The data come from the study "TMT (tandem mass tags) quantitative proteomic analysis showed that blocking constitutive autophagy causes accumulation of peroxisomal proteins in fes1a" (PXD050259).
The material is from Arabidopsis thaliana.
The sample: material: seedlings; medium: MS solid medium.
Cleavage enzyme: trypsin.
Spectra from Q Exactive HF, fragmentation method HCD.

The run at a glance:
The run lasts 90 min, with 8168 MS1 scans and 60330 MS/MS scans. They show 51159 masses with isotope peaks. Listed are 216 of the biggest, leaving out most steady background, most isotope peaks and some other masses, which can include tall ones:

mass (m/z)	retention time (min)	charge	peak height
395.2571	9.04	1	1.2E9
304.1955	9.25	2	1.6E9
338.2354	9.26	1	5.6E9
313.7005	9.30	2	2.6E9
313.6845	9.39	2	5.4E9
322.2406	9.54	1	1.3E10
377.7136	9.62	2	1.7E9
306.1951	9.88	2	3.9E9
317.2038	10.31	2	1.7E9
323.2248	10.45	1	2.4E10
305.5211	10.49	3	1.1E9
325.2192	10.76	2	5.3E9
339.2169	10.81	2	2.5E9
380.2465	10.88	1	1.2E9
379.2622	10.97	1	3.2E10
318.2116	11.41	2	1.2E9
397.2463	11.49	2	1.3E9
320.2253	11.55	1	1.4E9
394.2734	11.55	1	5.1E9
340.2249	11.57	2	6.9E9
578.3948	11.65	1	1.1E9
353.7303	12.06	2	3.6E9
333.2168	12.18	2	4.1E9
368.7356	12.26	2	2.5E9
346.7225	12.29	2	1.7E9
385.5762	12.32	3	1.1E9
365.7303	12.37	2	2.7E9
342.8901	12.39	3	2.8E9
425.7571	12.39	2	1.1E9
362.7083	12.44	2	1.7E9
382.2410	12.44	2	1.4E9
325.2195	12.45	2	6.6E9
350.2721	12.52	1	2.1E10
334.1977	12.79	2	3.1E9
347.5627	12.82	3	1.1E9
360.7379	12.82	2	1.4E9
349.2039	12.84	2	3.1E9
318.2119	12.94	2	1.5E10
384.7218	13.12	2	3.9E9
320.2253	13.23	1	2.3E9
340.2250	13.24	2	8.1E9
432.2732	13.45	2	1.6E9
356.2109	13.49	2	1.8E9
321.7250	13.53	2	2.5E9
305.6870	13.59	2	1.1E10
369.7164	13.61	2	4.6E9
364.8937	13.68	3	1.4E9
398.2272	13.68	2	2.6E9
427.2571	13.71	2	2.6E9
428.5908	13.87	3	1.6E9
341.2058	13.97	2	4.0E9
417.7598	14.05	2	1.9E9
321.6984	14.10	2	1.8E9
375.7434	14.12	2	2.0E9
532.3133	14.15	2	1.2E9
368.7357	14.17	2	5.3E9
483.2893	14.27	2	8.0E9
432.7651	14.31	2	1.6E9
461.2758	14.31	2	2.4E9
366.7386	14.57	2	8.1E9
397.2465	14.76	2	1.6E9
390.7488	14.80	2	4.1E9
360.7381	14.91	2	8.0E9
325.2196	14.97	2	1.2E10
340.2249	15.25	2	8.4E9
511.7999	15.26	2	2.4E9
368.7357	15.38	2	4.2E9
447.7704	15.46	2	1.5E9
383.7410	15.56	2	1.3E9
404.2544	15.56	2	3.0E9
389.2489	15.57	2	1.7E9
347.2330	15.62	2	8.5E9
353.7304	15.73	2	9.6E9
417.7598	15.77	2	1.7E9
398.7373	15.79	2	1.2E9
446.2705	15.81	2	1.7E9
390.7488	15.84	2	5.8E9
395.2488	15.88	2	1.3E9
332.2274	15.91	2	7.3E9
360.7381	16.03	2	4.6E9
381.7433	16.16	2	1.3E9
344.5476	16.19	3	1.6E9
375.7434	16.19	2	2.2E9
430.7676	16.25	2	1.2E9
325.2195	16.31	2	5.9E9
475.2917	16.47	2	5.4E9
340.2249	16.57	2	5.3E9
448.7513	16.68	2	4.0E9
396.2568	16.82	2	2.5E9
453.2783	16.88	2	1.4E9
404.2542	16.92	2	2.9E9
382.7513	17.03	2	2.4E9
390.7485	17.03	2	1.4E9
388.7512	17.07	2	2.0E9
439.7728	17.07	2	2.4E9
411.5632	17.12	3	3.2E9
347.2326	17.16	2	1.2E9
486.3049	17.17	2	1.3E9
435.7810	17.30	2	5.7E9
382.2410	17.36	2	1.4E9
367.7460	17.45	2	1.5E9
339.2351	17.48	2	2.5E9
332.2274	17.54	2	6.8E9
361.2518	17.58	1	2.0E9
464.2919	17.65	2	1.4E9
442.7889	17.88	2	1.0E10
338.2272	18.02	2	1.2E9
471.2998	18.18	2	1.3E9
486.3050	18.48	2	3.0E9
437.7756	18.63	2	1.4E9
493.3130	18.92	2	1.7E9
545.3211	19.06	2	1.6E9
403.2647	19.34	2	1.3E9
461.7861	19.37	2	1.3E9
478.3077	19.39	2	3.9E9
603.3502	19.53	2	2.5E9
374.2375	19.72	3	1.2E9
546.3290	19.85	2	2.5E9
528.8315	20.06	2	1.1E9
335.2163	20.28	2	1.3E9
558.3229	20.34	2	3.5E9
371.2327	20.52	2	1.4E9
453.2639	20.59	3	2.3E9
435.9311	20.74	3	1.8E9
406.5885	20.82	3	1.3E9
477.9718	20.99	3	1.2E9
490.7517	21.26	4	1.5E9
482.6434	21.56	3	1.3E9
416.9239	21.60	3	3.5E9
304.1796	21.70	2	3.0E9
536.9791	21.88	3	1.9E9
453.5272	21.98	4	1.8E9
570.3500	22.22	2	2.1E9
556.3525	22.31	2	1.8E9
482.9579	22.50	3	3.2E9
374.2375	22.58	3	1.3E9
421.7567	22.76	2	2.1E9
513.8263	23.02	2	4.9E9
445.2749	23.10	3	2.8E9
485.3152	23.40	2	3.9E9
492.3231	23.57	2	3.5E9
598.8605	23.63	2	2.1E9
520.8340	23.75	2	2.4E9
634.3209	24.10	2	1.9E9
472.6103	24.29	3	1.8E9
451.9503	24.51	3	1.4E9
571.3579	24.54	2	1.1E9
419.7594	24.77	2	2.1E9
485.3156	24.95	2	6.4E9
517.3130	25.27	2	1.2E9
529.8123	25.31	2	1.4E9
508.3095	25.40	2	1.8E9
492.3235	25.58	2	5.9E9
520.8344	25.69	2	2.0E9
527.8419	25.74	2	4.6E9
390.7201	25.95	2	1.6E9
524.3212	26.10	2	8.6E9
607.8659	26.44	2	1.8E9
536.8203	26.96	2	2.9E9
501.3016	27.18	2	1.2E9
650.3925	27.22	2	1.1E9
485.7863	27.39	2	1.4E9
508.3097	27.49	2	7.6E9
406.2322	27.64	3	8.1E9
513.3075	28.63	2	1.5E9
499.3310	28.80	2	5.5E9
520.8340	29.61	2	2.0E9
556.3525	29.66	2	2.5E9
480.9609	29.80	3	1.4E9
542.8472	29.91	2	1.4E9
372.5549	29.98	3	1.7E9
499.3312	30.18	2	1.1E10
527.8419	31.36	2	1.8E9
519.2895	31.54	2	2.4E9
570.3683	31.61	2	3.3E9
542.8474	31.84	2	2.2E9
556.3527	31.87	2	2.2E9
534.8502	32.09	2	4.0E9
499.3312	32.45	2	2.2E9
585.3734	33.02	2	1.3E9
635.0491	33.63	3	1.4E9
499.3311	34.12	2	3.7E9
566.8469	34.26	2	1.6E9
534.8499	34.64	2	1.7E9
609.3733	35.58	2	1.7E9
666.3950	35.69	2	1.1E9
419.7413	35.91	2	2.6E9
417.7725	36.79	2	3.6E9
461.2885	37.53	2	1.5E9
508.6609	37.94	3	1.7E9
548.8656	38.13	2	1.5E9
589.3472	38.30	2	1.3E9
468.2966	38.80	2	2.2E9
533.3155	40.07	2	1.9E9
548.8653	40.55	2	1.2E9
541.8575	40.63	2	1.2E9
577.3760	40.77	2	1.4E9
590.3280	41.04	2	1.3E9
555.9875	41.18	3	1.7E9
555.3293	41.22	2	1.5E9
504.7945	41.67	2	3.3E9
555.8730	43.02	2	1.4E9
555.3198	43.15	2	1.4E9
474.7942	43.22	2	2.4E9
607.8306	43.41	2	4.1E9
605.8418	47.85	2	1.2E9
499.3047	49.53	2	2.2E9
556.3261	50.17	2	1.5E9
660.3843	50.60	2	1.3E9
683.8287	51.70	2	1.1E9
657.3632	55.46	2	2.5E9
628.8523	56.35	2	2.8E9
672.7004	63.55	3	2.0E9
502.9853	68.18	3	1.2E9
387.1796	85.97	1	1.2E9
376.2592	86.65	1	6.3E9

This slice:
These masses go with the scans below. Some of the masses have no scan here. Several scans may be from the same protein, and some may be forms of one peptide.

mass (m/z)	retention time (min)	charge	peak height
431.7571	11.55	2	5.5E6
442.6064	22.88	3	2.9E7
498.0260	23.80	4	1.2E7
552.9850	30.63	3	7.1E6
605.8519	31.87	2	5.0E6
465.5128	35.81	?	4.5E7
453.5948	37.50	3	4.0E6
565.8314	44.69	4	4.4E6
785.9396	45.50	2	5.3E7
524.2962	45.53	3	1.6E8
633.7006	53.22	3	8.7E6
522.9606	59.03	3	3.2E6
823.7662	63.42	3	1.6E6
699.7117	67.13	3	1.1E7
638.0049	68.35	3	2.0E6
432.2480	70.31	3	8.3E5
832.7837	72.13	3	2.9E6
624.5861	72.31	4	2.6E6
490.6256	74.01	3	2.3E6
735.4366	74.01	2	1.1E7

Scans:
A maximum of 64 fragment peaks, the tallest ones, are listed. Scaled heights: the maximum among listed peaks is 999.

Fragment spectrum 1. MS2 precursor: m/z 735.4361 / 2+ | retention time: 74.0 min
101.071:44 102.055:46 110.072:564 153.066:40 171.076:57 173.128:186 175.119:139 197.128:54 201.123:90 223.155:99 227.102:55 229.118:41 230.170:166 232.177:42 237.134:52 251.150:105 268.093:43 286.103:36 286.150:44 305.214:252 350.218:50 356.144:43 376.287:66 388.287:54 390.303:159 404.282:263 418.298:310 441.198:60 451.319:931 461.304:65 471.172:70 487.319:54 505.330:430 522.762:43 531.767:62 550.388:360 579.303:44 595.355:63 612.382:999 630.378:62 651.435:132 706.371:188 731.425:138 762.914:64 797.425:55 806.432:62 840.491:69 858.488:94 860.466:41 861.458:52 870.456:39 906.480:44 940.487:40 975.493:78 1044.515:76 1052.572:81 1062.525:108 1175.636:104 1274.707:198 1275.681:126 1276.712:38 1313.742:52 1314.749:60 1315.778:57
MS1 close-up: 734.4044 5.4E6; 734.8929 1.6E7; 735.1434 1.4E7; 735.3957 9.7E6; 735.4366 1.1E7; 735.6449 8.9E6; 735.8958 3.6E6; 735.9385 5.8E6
Best candidate: [+304.2071]-LPDIDPVLQR
Est. probability: 0.90
Fragment ions: 612.382 = y5, 418.298 = b1, 305.214 = cleaved tag, 390.303 = a1, 175.119 = y1, 858.488 = b5, 1052.572 = y9, 840.491 = y7, 595.355 = y5-NH3, 630.378 = b3, 441.198 = internal PDID, 101.071 = Q immonium, 286.150 = y2-NH3
Looks chimeric with: [+304.2071]-VTPEEDSLVHISQASLDC[+57.0215]TVK[+304.2071], charge 4, m/z 734.89; its peaks: 451.319 = y1, 505.330 = b2, 550.388 = y2, 651.435 = y3, 731.425 = b4, 860.466 = b5, 975.493 = b6, 1062.525 = b7

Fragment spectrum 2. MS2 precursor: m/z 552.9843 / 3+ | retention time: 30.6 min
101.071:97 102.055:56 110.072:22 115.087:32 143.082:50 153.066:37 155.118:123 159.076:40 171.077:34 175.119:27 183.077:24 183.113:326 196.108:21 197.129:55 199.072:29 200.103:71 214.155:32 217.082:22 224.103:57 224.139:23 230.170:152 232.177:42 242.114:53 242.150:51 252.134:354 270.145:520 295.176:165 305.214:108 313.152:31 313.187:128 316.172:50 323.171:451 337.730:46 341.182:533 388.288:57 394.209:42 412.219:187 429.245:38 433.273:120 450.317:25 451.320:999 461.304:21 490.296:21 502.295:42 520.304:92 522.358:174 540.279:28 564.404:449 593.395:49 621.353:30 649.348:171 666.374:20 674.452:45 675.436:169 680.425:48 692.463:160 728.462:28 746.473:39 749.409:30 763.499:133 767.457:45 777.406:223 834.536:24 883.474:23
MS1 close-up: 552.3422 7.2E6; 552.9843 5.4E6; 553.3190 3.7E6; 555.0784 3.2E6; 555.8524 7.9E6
Best candidate: [+304.2071]-QSEQLSSAAK[+304.2071]
Est. probability: 0.99
Fragment ions: 451.320 = y1, 777.406 = b4, 522.358 = y2, 649.348 = b3, 433.273 = b1, 305.214 = cleaved tag, 101.071 = Q immonium, 520.304 = b2, 102.055 = E immonium, 593.395 = y3, 680.425 = y4, 767.457 = y5, 502.295 = b2-H2O, 621.353 = a3, 749.409 = a4

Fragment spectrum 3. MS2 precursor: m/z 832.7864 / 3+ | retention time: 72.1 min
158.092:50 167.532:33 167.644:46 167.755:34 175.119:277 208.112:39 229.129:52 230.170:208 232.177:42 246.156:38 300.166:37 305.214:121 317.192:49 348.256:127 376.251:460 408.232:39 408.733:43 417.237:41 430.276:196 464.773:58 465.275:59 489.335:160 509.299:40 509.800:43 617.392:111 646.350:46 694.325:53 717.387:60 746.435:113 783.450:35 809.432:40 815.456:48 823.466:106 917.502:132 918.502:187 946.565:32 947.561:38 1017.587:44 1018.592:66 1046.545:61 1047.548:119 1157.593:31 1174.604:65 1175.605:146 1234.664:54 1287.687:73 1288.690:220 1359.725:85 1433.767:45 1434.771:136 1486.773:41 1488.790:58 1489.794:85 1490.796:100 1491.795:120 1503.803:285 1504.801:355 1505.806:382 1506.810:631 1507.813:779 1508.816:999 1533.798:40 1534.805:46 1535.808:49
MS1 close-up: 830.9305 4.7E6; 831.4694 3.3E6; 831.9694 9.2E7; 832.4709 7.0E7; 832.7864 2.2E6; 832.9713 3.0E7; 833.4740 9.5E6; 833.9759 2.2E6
Best candidate: [+304.2071]-FLEDHPGGDDVLLSSTGK[+304.2071] selected as M+1
Est. probability: 0.35
Alternative assignments: something else (confidence 0.65)
Fragment ions: 1434.771 = y12-H2O, 305.214 = cleaved tag, 694.325 = b10^2, 809.432 = b4, 783.450 = y5, 1157.593 = b8

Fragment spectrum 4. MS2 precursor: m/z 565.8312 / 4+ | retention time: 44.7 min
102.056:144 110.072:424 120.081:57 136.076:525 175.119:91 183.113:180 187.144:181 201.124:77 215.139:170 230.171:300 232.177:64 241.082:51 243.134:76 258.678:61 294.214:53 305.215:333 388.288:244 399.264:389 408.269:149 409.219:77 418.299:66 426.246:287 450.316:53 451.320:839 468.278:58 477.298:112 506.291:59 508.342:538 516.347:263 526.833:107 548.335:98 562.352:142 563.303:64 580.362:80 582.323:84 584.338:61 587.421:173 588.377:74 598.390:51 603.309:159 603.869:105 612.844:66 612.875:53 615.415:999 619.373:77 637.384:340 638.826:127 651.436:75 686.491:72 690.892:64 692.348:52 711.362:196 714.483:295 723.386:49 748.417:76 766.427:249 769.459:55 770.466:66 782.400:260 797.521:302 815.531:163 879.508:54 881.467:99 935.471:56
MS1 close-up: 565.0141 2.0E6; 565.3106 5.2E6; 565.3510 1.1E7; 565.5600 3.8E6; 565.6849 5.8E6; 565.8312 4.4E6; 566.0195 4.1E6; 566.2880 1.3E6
Best candidate: unknown

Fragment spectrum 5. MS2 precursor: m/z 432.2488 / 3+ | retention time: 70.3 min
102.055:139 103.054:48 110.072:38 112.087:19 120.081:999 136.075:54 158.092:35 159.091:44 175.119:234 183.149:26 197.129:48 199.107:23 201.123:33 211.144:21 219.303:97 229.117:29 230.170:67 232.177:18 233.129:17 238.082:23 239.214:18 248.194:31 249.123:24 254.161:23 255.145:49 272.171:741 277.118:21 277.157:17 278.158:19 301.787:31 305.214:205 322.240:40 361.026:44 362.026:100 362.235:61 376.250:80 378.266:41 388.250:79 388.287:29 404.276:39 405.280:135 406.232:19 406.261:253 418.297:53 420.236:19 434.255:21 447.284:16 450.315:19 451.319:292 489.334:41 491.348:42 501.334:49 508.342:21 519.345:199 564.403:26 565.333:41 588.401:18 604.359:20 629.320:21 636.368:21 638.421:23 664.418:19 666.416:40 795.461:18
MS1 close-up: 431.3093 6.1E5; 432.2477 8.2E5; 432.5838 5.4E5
Best candidate: [+304.2071]-TLFEIDPR
Est. probability: 0.99
Fragment ions: 120.081 = F immonium, 272.171 = y2, 406.261 = b1, 175.119 = y1, 305.214 = cleaved tag, 519.345 = b2, 102.055 = E immonium, 255.145 = y2-NH3, 501.334 = b2-H2O, 491.348 = a2, 378.266 = a1, 666.416 = b3, 158.092 = y1-NH3, 201.123 = internal ID-CO, 229.117 = internal ID, 249.123 = internal FE-CO, 254.161 = y2-H2O, 638.421 = a3, 277.118 = internal FE, 629.320 = y5, 112.087 = R-NH3 immonium, 795.461 = b4

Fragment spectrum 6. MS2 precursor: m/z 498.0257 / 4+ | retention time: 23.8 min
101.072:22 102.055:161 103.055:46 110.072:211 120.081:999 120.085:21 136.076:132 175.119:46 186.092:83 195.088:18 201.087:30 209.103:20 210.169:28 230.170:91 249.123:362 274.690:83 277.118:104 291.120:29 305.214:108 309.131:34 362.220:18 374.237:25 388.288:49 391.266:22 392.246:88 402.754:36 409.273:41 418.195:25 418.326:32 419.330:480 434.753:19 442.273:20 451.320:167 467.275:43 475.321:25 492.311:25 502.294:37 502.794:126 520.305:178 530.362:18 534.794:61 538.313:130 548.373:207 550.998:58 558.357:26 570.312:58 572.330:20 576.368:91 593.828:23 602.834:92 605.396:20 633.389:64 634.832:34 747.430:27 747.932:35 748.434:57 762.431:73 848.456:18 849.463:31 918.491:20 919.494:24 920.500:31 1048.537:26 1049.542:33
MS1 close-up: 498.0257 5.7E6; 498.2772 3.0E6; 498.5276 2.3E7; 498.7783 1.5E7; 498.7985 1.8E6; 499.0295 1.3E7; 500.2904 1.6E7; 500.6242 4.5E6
Best candidate: [+304.2071]-SQLEYAHGNHPK[+304.2071]
Est. probability: 0.99
Fragment ions: 110.072 = H immonium, 548.373 = y2, 520.305 = b2, 451.320 = y1, 102.055 = E immonium, 136.076 = Y immonium, 305.214 = cleaved tag, 392.246 = b1, 274.690 = y2^2, 762.431 = b4, 633.389 = b3, 502.294 = b2-H2O, 309.131 = internal HGN, 492.311 = a2, 101.072 = Q immonium, 605.396 = a3, 530.362 = y2-H2O

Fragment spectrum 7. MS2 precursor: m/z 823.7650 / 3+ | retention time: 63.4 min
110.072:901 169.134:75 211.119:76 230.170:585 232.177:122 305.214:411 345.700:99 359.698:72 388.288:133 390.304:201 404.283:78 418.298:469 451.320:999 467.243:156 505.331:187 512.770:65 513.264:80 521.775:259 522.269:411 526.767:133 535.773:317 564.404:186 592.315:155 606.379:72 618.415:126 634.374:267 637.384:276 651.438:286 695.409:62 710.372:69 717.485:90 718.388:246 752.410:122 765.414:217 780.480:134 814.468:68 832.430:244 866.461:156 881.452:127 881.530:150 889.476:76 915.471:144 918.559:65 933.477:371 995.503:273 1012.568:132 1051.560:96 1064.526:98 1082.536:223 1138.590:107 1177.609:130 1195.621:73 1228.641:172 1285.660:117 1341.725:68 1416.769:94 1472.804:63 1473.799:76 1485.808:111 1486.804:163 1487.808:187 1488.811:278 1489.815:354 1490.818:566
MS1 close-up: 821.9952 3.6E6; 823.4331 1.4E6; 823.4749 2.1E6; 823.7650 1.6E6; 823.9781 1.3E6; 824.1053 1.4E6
Best candidate: [+304.2071]-GC[+57.0215]PVNTHLFSGIEDGEK[+304.2071] selected as M+1
Est. probability: 0.99
Fragment ions: 451.320 = y1, 110.072 = H immonium, 305.214 = cleaved tag, 522.269 = b2, 933.477 = b6, 535.773 = b7^2, 637.384 = y3, 718.388 = b4, 832.430 = b5, 592.315 = b8^2, 915.471 = b6-H2O, 526.767 = b7-H2O^2, 881.452 = y5, 752.410 = y4, 1285.660 = y9, 1138.590 = y8, 1051.560 = y7

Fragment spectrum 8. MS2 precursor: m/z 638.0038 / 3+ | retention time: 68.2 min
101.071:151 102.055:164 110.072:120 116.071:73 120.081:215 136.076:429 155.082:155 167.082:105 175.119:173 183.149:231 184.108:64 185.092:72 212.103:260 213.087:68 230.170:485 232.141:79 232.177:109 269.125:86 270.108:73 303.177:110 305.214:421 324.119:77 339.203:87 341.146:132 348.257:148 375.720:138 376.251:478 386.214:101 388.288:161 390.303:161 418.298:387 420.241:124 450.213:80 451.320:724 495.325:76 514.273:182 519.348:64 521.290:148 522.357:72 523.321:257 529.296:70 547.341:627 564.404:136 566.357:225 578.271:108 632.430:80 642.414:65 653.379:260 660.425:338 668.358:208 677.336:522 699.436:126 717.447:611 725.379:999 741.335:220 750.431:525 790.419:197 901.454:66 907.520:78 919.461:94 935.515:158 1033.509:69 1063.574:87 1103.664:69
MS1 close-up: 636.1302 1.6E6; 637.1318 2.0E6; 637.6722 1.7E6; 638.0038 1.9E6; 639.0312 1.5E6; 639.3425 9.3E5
Best candidate: [+304.2071]-IELGPNELYQM[+15.9949]AGR selected as M+1
Est. probability: 0.99
Fragment ions: 547.341 = b2, 717.447 = b4, 677.336 = y6-CH4SO, 136.076 = Y immonium, 305.214 = cleaved tag, 418.298 = b1, 660.425 = b3, 741.335 = y6, 790.419 = y7-CH4SO, 514.273 = y5-CH4SO, 175.119 = y1, 102.055 = E immonium, 390.303 = a1, 101.071 = Q immonium, 341.146 = internal PNE, 699.436 = b4-H2O, 303.177 = y3, 578.271 = y5, 386.214 = y4-CH4SO, 919.461 = y8-CH4SO, 269.125 = internal GPN, 632.430 = a3, 450.213 = y4, 232.141 = y2, 1033.509 = y9-CH4SO, 642.414 = b3-H2O, 519.348 = a2

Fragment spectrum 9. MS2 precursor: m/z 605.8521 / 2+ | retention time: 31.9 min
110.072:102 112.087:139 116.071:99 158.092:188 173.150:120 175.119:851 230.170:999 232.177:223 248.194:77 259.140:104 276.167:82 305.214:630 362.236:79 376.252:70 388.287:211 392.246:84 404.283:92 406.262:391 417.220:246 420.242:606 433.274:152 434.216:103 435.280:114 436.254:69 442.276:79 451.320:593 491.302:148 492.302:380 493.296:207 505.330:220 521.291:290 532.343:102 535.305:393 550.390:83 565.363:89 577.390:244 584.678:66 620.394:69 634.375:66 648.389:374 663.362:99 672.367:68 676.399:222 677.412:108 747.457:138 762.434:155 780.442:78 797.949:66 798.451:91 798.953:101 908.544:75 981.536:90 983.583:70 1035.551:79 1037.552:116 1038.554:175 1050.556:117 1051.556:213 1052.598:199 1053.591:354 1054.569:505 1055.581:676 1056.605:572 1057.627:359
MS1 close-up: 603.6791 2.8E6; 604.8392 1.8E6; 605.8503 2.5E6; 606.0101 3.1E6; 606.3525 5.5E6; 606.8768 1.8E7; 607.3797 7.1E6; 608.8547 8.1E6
Best candidate: [+304.2071]-TELVTSTR
Est. probability: 0.99
Fragment ions: 175.119 = y1, 305.214 = cleaved tag, 535.305 = b2, 406.262 = b1, 648.389 = b3, 676.399 = y6, 158.092 = y1-NH3, 112.087 = R-NH3 immonium, 747.457 = b4, 259.140 = y2-NH3, 276.167 = y2, 620.394 = a3

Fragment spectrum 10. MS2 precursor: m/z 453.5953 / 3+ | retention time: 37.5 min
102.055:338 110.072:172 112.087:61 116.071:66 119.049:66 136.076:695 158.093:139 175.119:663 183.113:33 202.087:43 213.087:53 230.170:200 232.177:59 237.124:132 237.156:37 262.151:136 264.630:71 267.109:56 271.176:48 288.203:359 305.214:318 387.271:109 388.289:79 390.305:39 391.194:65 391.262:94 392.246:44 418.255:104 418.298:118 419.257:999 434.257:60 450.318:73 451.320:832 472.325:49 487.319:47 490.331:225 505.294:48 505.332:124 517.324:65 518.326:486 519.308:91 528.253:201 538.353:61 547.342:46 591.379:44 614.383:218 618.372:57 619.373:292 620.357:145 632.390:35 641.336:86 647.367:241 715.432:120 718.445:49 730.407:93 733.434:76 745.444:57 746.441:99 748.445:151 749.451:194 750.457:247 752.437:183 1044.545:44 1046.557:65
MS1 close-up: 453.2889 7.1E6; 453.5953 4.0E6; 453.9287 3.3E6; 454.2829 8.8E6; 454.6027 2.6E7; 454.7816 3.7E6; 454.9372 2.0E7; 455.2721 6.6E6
Best candidate: [+304.2071]-ISNVIHESR
Est. probability: 0.99
Fragment ions: 175.119 = y1, 102.055 = E immonium, 305.214 = cleaved tag, 619.373 = b3, 528.253 = y4, 110.072 = H immonium, 158.093 = y1-NH3, 262.151 = y2, 505.332 = b2, 418.298 = b1, 641.336 = y5, 264.630 = y4^2, 391.194 = y3, 112.087 = R-NH3 immonium, 718.445 = b4, 487.319 = b2-H2O, 591.379 = a3, 390.305 = a1

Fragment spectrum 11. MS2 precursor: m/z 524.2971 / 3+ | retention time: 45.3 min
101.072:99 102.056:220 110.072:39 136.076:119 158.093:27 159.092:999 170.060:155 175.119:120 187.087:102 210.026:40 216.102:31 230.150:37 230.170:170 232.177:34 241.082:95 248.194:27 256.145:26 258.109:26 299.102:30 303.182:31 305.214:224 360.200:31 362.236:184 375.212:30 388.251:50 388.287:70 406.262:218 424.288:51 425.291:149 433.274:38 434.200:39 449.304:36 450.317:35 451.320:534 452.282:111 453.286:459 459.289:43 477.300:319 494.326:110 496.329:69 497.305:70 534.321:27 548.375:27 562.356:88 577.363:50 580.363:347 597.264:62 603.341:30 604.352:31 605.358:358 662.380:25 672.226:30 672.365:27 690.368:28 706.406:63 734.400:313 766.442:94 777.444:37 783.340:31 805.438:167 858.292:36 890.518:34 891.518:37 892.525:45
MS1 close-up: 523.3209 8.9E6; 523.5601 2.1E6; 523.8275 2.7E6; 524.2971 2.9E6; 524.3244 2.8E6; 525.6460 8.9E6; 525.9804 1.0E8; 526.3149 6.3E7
Best candidate: [+304.2071]-TAQEAWEK[+304.2071]
Est. probability: 0.99
Fragment ions: 159.092 = W immonium, 451.320 = y1, 605.358 = b3, 580.363 = y2, 477.300 = b2, 734.400 = b4, 305.214 = cleaved tag, 102.056 = E immonium, 406.262 = b1, 805.438 = b5, 101.072 = Q immonium, 766.442 = y3, 562.356 = y2-H2O, 706.406 = a4, 577.363 = a3, 459.289 = b2-H2O, 777.444 = a5, 449.304 = a2, 375.212 = y3-NH3^2, 258.109 = internal QE

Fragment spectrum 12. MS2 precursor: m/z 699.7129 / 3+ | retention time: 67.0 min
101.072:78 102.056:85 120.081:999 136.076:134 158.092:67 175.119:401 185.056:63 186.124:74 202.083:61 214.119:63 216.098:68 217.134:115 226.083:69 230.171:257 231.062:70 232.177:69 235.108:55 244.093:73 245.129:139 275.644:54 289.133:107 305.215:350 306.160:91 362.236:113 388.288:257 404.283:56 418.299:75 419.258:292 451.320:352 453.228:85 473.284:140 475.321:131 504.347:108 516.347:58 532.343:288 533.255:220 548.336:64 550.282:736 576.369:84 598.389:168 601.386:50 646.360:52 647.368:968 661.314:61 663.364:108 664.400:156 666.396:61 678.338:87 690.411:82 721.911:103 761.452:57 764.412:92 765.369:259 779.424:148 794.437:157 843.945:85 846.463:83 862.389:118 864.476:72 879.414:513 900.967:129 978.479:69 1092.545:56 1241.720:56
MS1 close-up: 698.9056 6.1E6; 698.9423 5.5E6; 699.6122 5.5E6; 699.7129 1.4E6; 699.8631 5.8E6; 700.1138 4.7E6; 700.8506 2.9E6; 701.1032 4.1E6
Best candidate: [+304.2071]-GITNSSLNEDYFK[+304.2071] selected as M+1
Est. probability: 0.95
Fragment ions: 120.081 = F immonium, 451.320 = y1, 305.215 = cleaved tag, 598.389 = y2, 136.076 = Y immonium, 475.321 = b2, 362.236 = b1, 102.056 = E immonium, 576.369 = b3, 846.463 = b6-H2O, 690.411 = b4, 864.476 = b6, 761.452 = y3

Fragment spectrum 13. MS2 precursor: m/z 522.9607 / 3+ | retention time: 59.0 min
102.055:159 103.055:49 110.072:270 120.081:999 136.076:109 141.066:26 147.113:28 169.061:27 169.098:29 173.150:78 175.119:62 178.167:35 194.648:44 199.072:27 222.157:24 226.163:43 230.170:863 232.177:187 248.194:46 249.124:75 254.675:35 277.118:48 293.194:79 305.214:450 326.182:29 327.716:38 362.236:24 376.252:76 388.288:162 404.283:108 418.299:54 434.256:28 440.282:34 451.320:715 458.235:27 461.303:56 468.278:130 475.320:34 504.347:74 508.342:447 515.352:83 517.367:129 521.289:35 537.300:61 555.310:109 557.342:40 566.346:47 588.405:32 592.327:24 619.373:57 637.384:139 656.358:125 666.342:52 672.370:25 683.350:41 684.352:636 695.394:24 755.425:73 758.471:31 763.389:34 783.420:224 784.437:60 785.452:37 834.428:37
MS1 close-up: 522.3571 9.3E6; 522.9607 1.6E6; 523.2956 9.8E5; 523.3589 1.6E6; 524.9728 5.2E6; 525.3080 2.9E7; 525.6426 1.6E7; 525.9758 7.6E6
Best candidate: [+304.2071]-YSEVFEGK[+304.2071]
Est. probability: 0.99
Fragment ions: 120.081 = F immonium, 451.320 = y1, 684.352 = b3, 305.214 = cleaved tag, 508.342 = y2, 783.420 = b4, 102.055 = E immonium, 637.384 = y3, 468.278 = b1, 656.358 = a3, 136.076 = Y immonium, 555.310 = b2, 249.124 = internal FE-CO, 755.425 = a4, 537.300 = b2-H2O, 619.373 = y3-H2O, 666.342 = b3-H2O, 277.118 = internal FE, 226.163 = y1^2, 254.675 = y2^2, 440.282 = a1

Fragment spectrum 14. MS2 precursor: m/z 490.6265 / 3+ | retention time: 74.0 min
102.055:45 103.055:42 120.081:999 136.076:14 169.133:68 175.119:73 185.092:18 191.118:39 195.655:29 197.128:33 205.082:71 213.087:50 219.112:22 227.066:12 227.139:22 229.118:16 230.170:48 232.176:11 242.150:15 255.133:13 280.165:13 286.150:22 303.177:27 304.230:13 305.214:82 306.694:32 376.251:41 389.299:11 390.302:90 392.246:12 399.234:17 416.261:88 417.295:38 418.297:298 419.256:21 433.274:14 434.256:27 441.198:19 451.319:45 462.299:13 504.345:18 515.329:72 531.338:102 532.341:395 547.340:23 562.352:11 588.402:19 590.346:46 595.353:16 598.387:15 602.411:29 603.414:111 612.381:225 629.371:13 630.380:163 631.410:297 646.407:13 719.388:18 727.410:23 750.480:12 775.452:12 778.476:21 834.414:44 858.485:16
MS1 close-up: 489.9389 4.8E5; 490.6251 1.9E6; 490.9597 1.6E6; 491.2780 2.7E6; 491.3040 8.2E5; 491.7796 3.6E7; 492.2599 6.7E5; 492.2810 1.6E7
The same neutral mass as scan 1, in a different charge state and at about the same time. The peaks in common include scan 1's b1, b3, b5, y1 and y5.
Best candidate: [+304.2071]-LPDIDPVLQR
Est. probability: 0.99
Fragment ions: 418.297 = b1, 612.381 = y5, 630.380 = b3, 390.302 = a1, 416.261 = y3, 305.214 = cleaved tag, 175.119 = y1, 515.329 = y4, 306.694 = y5^2, 303.177 = y2, 727.410 = y6, 286.150 = y2-NH3, 441.198 = internal PDID, 399.234 = y3-NH3, 595.353 = y5-NH3, 858.485 = b5

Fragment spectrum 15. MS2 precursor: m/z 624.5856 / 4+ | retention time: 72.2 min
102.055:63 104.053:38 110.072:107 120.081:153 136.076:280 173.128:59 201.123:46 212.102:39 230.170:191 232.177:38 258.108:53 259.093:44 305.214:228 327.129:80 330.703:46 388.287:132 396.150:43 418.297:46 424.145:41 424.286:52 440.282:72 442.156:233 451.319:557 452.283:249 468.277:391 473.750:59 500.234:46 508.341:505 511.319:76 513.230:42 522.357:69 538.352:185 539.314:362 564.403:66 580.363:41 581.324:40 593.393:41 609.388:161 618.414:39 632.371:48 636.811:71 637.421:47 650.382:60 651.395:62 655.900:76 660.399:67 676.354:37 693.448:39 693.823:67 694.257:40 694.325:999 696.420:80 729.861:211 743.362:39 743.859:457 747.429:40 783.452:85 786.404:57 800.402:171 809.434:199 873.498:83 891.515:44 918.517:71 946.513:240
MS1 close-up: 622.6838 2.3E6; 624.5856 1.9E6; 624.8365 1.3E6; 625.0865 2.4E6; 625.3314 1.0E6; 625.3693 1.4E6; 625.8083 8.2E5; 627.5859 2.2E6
Best candidate: [+304.2071]-FLEDHPGGDDVLLSSTGK[+304.2071]
Est. probability: 0.99
Fragment ions: 694.325 = b10^2, 451.319 = y1, 508.341 = y2, 743.859 = b11^2, 452.283 = b1, 442.156 = internal PGGDD, 305.214 = cleaved tag, 809.434 = b4, 800.402 = b12^2, 609.388 = y3, 120.081 = F immonium, 110.072 = H immonium, 783.452 = y5, 327.129 = internal PGGD, 696.420 = y4, 636.811 = b9^2, 102.055 = E immonium, 473.750 = b5^2, 173.128 = internal LS-CO, 424.286 = a1, 201.123 = internal LS, 212.102 = internal PGG

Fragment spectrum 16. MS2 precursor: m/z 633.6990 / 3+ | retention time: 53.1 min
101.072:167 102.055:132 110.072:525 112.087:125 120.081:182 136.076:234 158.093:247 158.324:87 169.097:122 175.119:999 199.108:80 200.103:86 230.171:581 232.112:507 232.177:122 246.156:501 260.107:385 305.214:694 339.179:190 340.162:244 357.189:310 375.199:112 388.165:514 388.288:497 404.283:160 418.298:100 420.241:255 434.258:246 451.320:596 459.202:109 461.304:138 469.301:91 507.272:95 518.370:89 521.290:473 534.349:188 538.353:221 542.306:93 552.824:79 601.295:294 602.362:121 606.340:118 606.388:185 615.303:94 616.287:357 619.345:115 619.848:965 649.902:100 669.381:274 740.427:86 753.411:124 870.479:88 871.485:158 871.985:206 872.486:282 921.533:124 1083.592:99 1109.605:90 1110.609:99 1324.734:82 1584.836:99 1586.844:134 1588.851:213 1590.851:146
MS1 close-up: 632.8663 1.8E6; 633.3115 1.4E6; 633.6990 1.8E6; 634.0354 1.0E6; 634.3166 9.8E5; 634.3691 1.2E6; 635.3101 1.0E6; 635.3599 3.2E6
Best candidate: [+304.2071]-DSVFLK[+304.2071]PEEAR
Est. probability: 0.99
Fragment ions: 175.119 = y1, 305.214 = cleaved tag, 246.156 = y2, 357.189 = y3-H2O, 601.295 = y5, 420.241 = b1, 158.093 = y1-NH3, 120.081 = F immonium, 102.055 = E immonium, 112.087 = R-NH3 immonium, 753.411 = b4, 606.340 = b3, 375.199 = y3, 649.902 = b6^2, 507.272 = b2, 740.427 = y10^2

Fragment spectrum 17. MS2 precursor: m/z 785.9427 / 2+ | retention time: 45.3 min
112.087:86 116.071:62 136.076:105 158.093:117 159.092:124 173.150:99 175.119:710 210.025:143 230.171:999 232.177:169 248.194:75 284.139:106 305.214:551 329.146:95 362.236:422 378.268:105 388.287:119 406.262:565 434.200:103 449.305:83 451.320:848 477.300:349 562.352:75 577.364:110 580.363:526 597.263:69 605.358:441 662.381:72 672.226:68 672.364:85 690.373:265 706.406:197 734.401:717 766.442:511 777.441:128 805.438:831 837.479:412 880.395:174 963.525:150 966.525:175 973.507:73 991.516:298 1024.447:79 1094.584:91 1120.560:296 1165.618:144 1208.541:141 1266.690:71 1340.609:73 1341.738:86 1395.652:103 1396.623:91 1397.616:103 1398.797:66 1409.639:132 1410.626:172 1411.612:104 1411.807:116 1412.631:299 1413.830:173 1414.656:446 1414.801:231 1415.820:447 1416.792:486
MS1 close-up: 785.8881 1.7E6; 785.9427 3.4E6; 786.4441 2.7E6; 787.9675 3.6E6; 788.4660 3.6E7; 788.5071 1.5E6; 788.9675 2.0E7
Same neutral mass as scan 11, at another charge and at about the same time. The peaks in common include that scan's b1, b2, b3, b4, b5, y1, y2 and y3.
Best candidate: [+304.2071]-TAQEAWEK[+304.2071]
Est. probability: 0.99
Fragment ions: 451.320 = y1, 805.438 = b5, 734.401 = b4, 406.262 = b1, 305.214 = cleaved tag, 580.363 = y2, 766.442 = y3, 605.358 = b3, 837.479 = y4, 477.300 = b2, 991.516 = b6, 1120.560 = b7, 706.406 = a4, 966.525 = y5, 963.525 = a6, 1165.618 = y7, 777.441 = a5, 159.092 = W immonium, 577.364 = a3, 378.268 = a1, 329.146 = internal AQE, 1094.584 = y6, 449.305 = a2, 562.352 = y2-H2O, 973.507 = b6-H2O
Looks chimeric with: [+304.2071]-GPSGSPWYGSDR, charge 2, m/z 785.39; its peaks: 175.119 = y1, 434.200 = y4, 597.263 = y5, 690.373 = b5, 880.395 = y7, 1024.447 = y9, 1208.541 = y11, 1395.652 = b11

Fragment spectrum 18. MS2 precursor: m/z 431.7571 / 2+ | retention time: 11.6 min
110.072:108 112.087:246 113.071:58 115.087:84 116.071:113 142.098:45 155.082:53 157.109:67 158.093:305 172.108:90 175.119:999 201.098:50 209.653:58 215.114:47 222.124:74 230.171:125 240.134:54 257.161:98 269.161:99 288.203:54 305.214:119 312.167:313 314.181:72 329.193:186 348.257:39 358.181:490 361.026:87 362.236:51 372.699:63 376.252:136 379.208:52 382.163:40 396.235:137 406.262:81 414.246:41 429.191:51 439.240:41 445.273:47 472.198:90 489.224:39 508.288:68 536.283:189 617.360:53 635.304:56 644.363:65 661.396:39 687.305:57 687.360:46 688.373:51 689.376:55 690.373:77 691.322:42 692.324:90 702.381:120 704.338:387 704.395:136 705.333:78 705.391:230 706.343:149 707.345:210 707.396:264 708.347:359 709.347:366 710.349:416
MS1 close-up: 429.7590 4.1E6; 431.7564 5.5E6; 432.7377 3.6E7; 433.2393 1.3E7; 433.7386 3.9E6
Best candidate: unidentified

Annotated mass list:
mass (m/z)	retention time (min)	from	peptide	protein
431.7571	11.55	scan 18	unknown	-
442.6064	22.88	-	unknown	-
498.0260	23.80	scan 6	[+304.2071]-SQLEYAHGNHPK[+304.2071]	NOT10
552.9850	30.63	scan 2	[+304.2071]-QSEQLSSAAK[+304.2071]	NOT10
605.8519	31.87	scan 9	[+304.2071]-TELVTSTR	ISE2
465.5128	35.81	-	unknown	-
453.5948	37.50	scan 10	[+304.2071]-ISNVIHESR	ISE2
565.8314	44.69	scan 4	unknown	-
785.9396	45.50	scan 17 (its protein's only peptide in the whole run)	[+304.2071]-TAQEAWEK[+304.2071]	CURT1B (rests on one peptide)
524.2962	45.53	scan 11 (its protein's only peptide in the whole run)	[+304.2071]-TAQEAWEK[+304.2071]	CURT1B (rests on one peptide)
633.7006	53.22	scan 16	[+304.2071]-DSVFLK[+304.2071]PEEAR	NOT10
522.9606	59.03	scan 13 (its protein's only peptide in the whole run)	[+304.2071]-YSEVFEGK[+304.2071]	CKA3 (rests on one peptide)
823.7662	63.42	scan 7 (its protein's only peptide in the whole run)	[+304.2071]-GC[+57.0215]PVNTHLFSGIEDGEK[+304.2071] selected as M+1	RP1 (rests on one peptide)
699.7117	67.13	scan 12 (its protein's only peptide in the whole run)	[+304.2071]-GITNSSLNEDYFK[+304.2071] selected as M+1	RP1 (rests on one peptide)
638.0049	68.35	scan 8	[+304.2071]-IELGPNELYQM[+15.9949]AGR selected as M+1	ISE2
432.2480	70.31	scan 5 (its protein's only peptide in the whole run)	[+304.2071]-TLFEIDPR	RP1 (rests on one peptide)
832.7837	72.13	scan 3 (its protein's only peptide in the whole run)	[+304.2071]-FLEDHPGGDDVLLSSTGK[+304.2071] selected as M+1 (only a guess)	CYTB5-B, if the peptide is right (rests on one peptide)
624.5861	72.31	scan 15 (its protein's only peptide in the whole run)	[+304.2071]-FLEDHPGGDDVLLSSTGK[+304.2071]	CYTB5-B (rests on one peptide)
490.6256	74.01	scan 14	[+304.2071]-LPDIDPVLQR	ISE2
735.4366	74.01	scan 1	[+304.2071]-LPDIDPVLQR	ISE2

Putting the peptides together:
- Scans 1, 8, 9, 10 and 14: 4 peptides of DExH-box ATP-dependent RNA helicase DExH15 chloroplastic (ISE2, B9DFG3). These scans cover residues 326-333, 556-569, 984-992 and 1143-1152 of its 1171 residues.
- Scans 2, 6 and 16: 3 peptides of AT5g35440/MOK9_2 (NOT10, Q93ZI7). These scans cover residues 94-103, 332-343 and 700-710 of its 786 residues.
- Scans 5, 7 and 12: 3 peptides of Pyruvate, phosphate dikinase regulatory protein 1, chloroplastic (RP1, O49562). These scans cover residues 148-164, 228-240 and 303-310 of its 403 residues.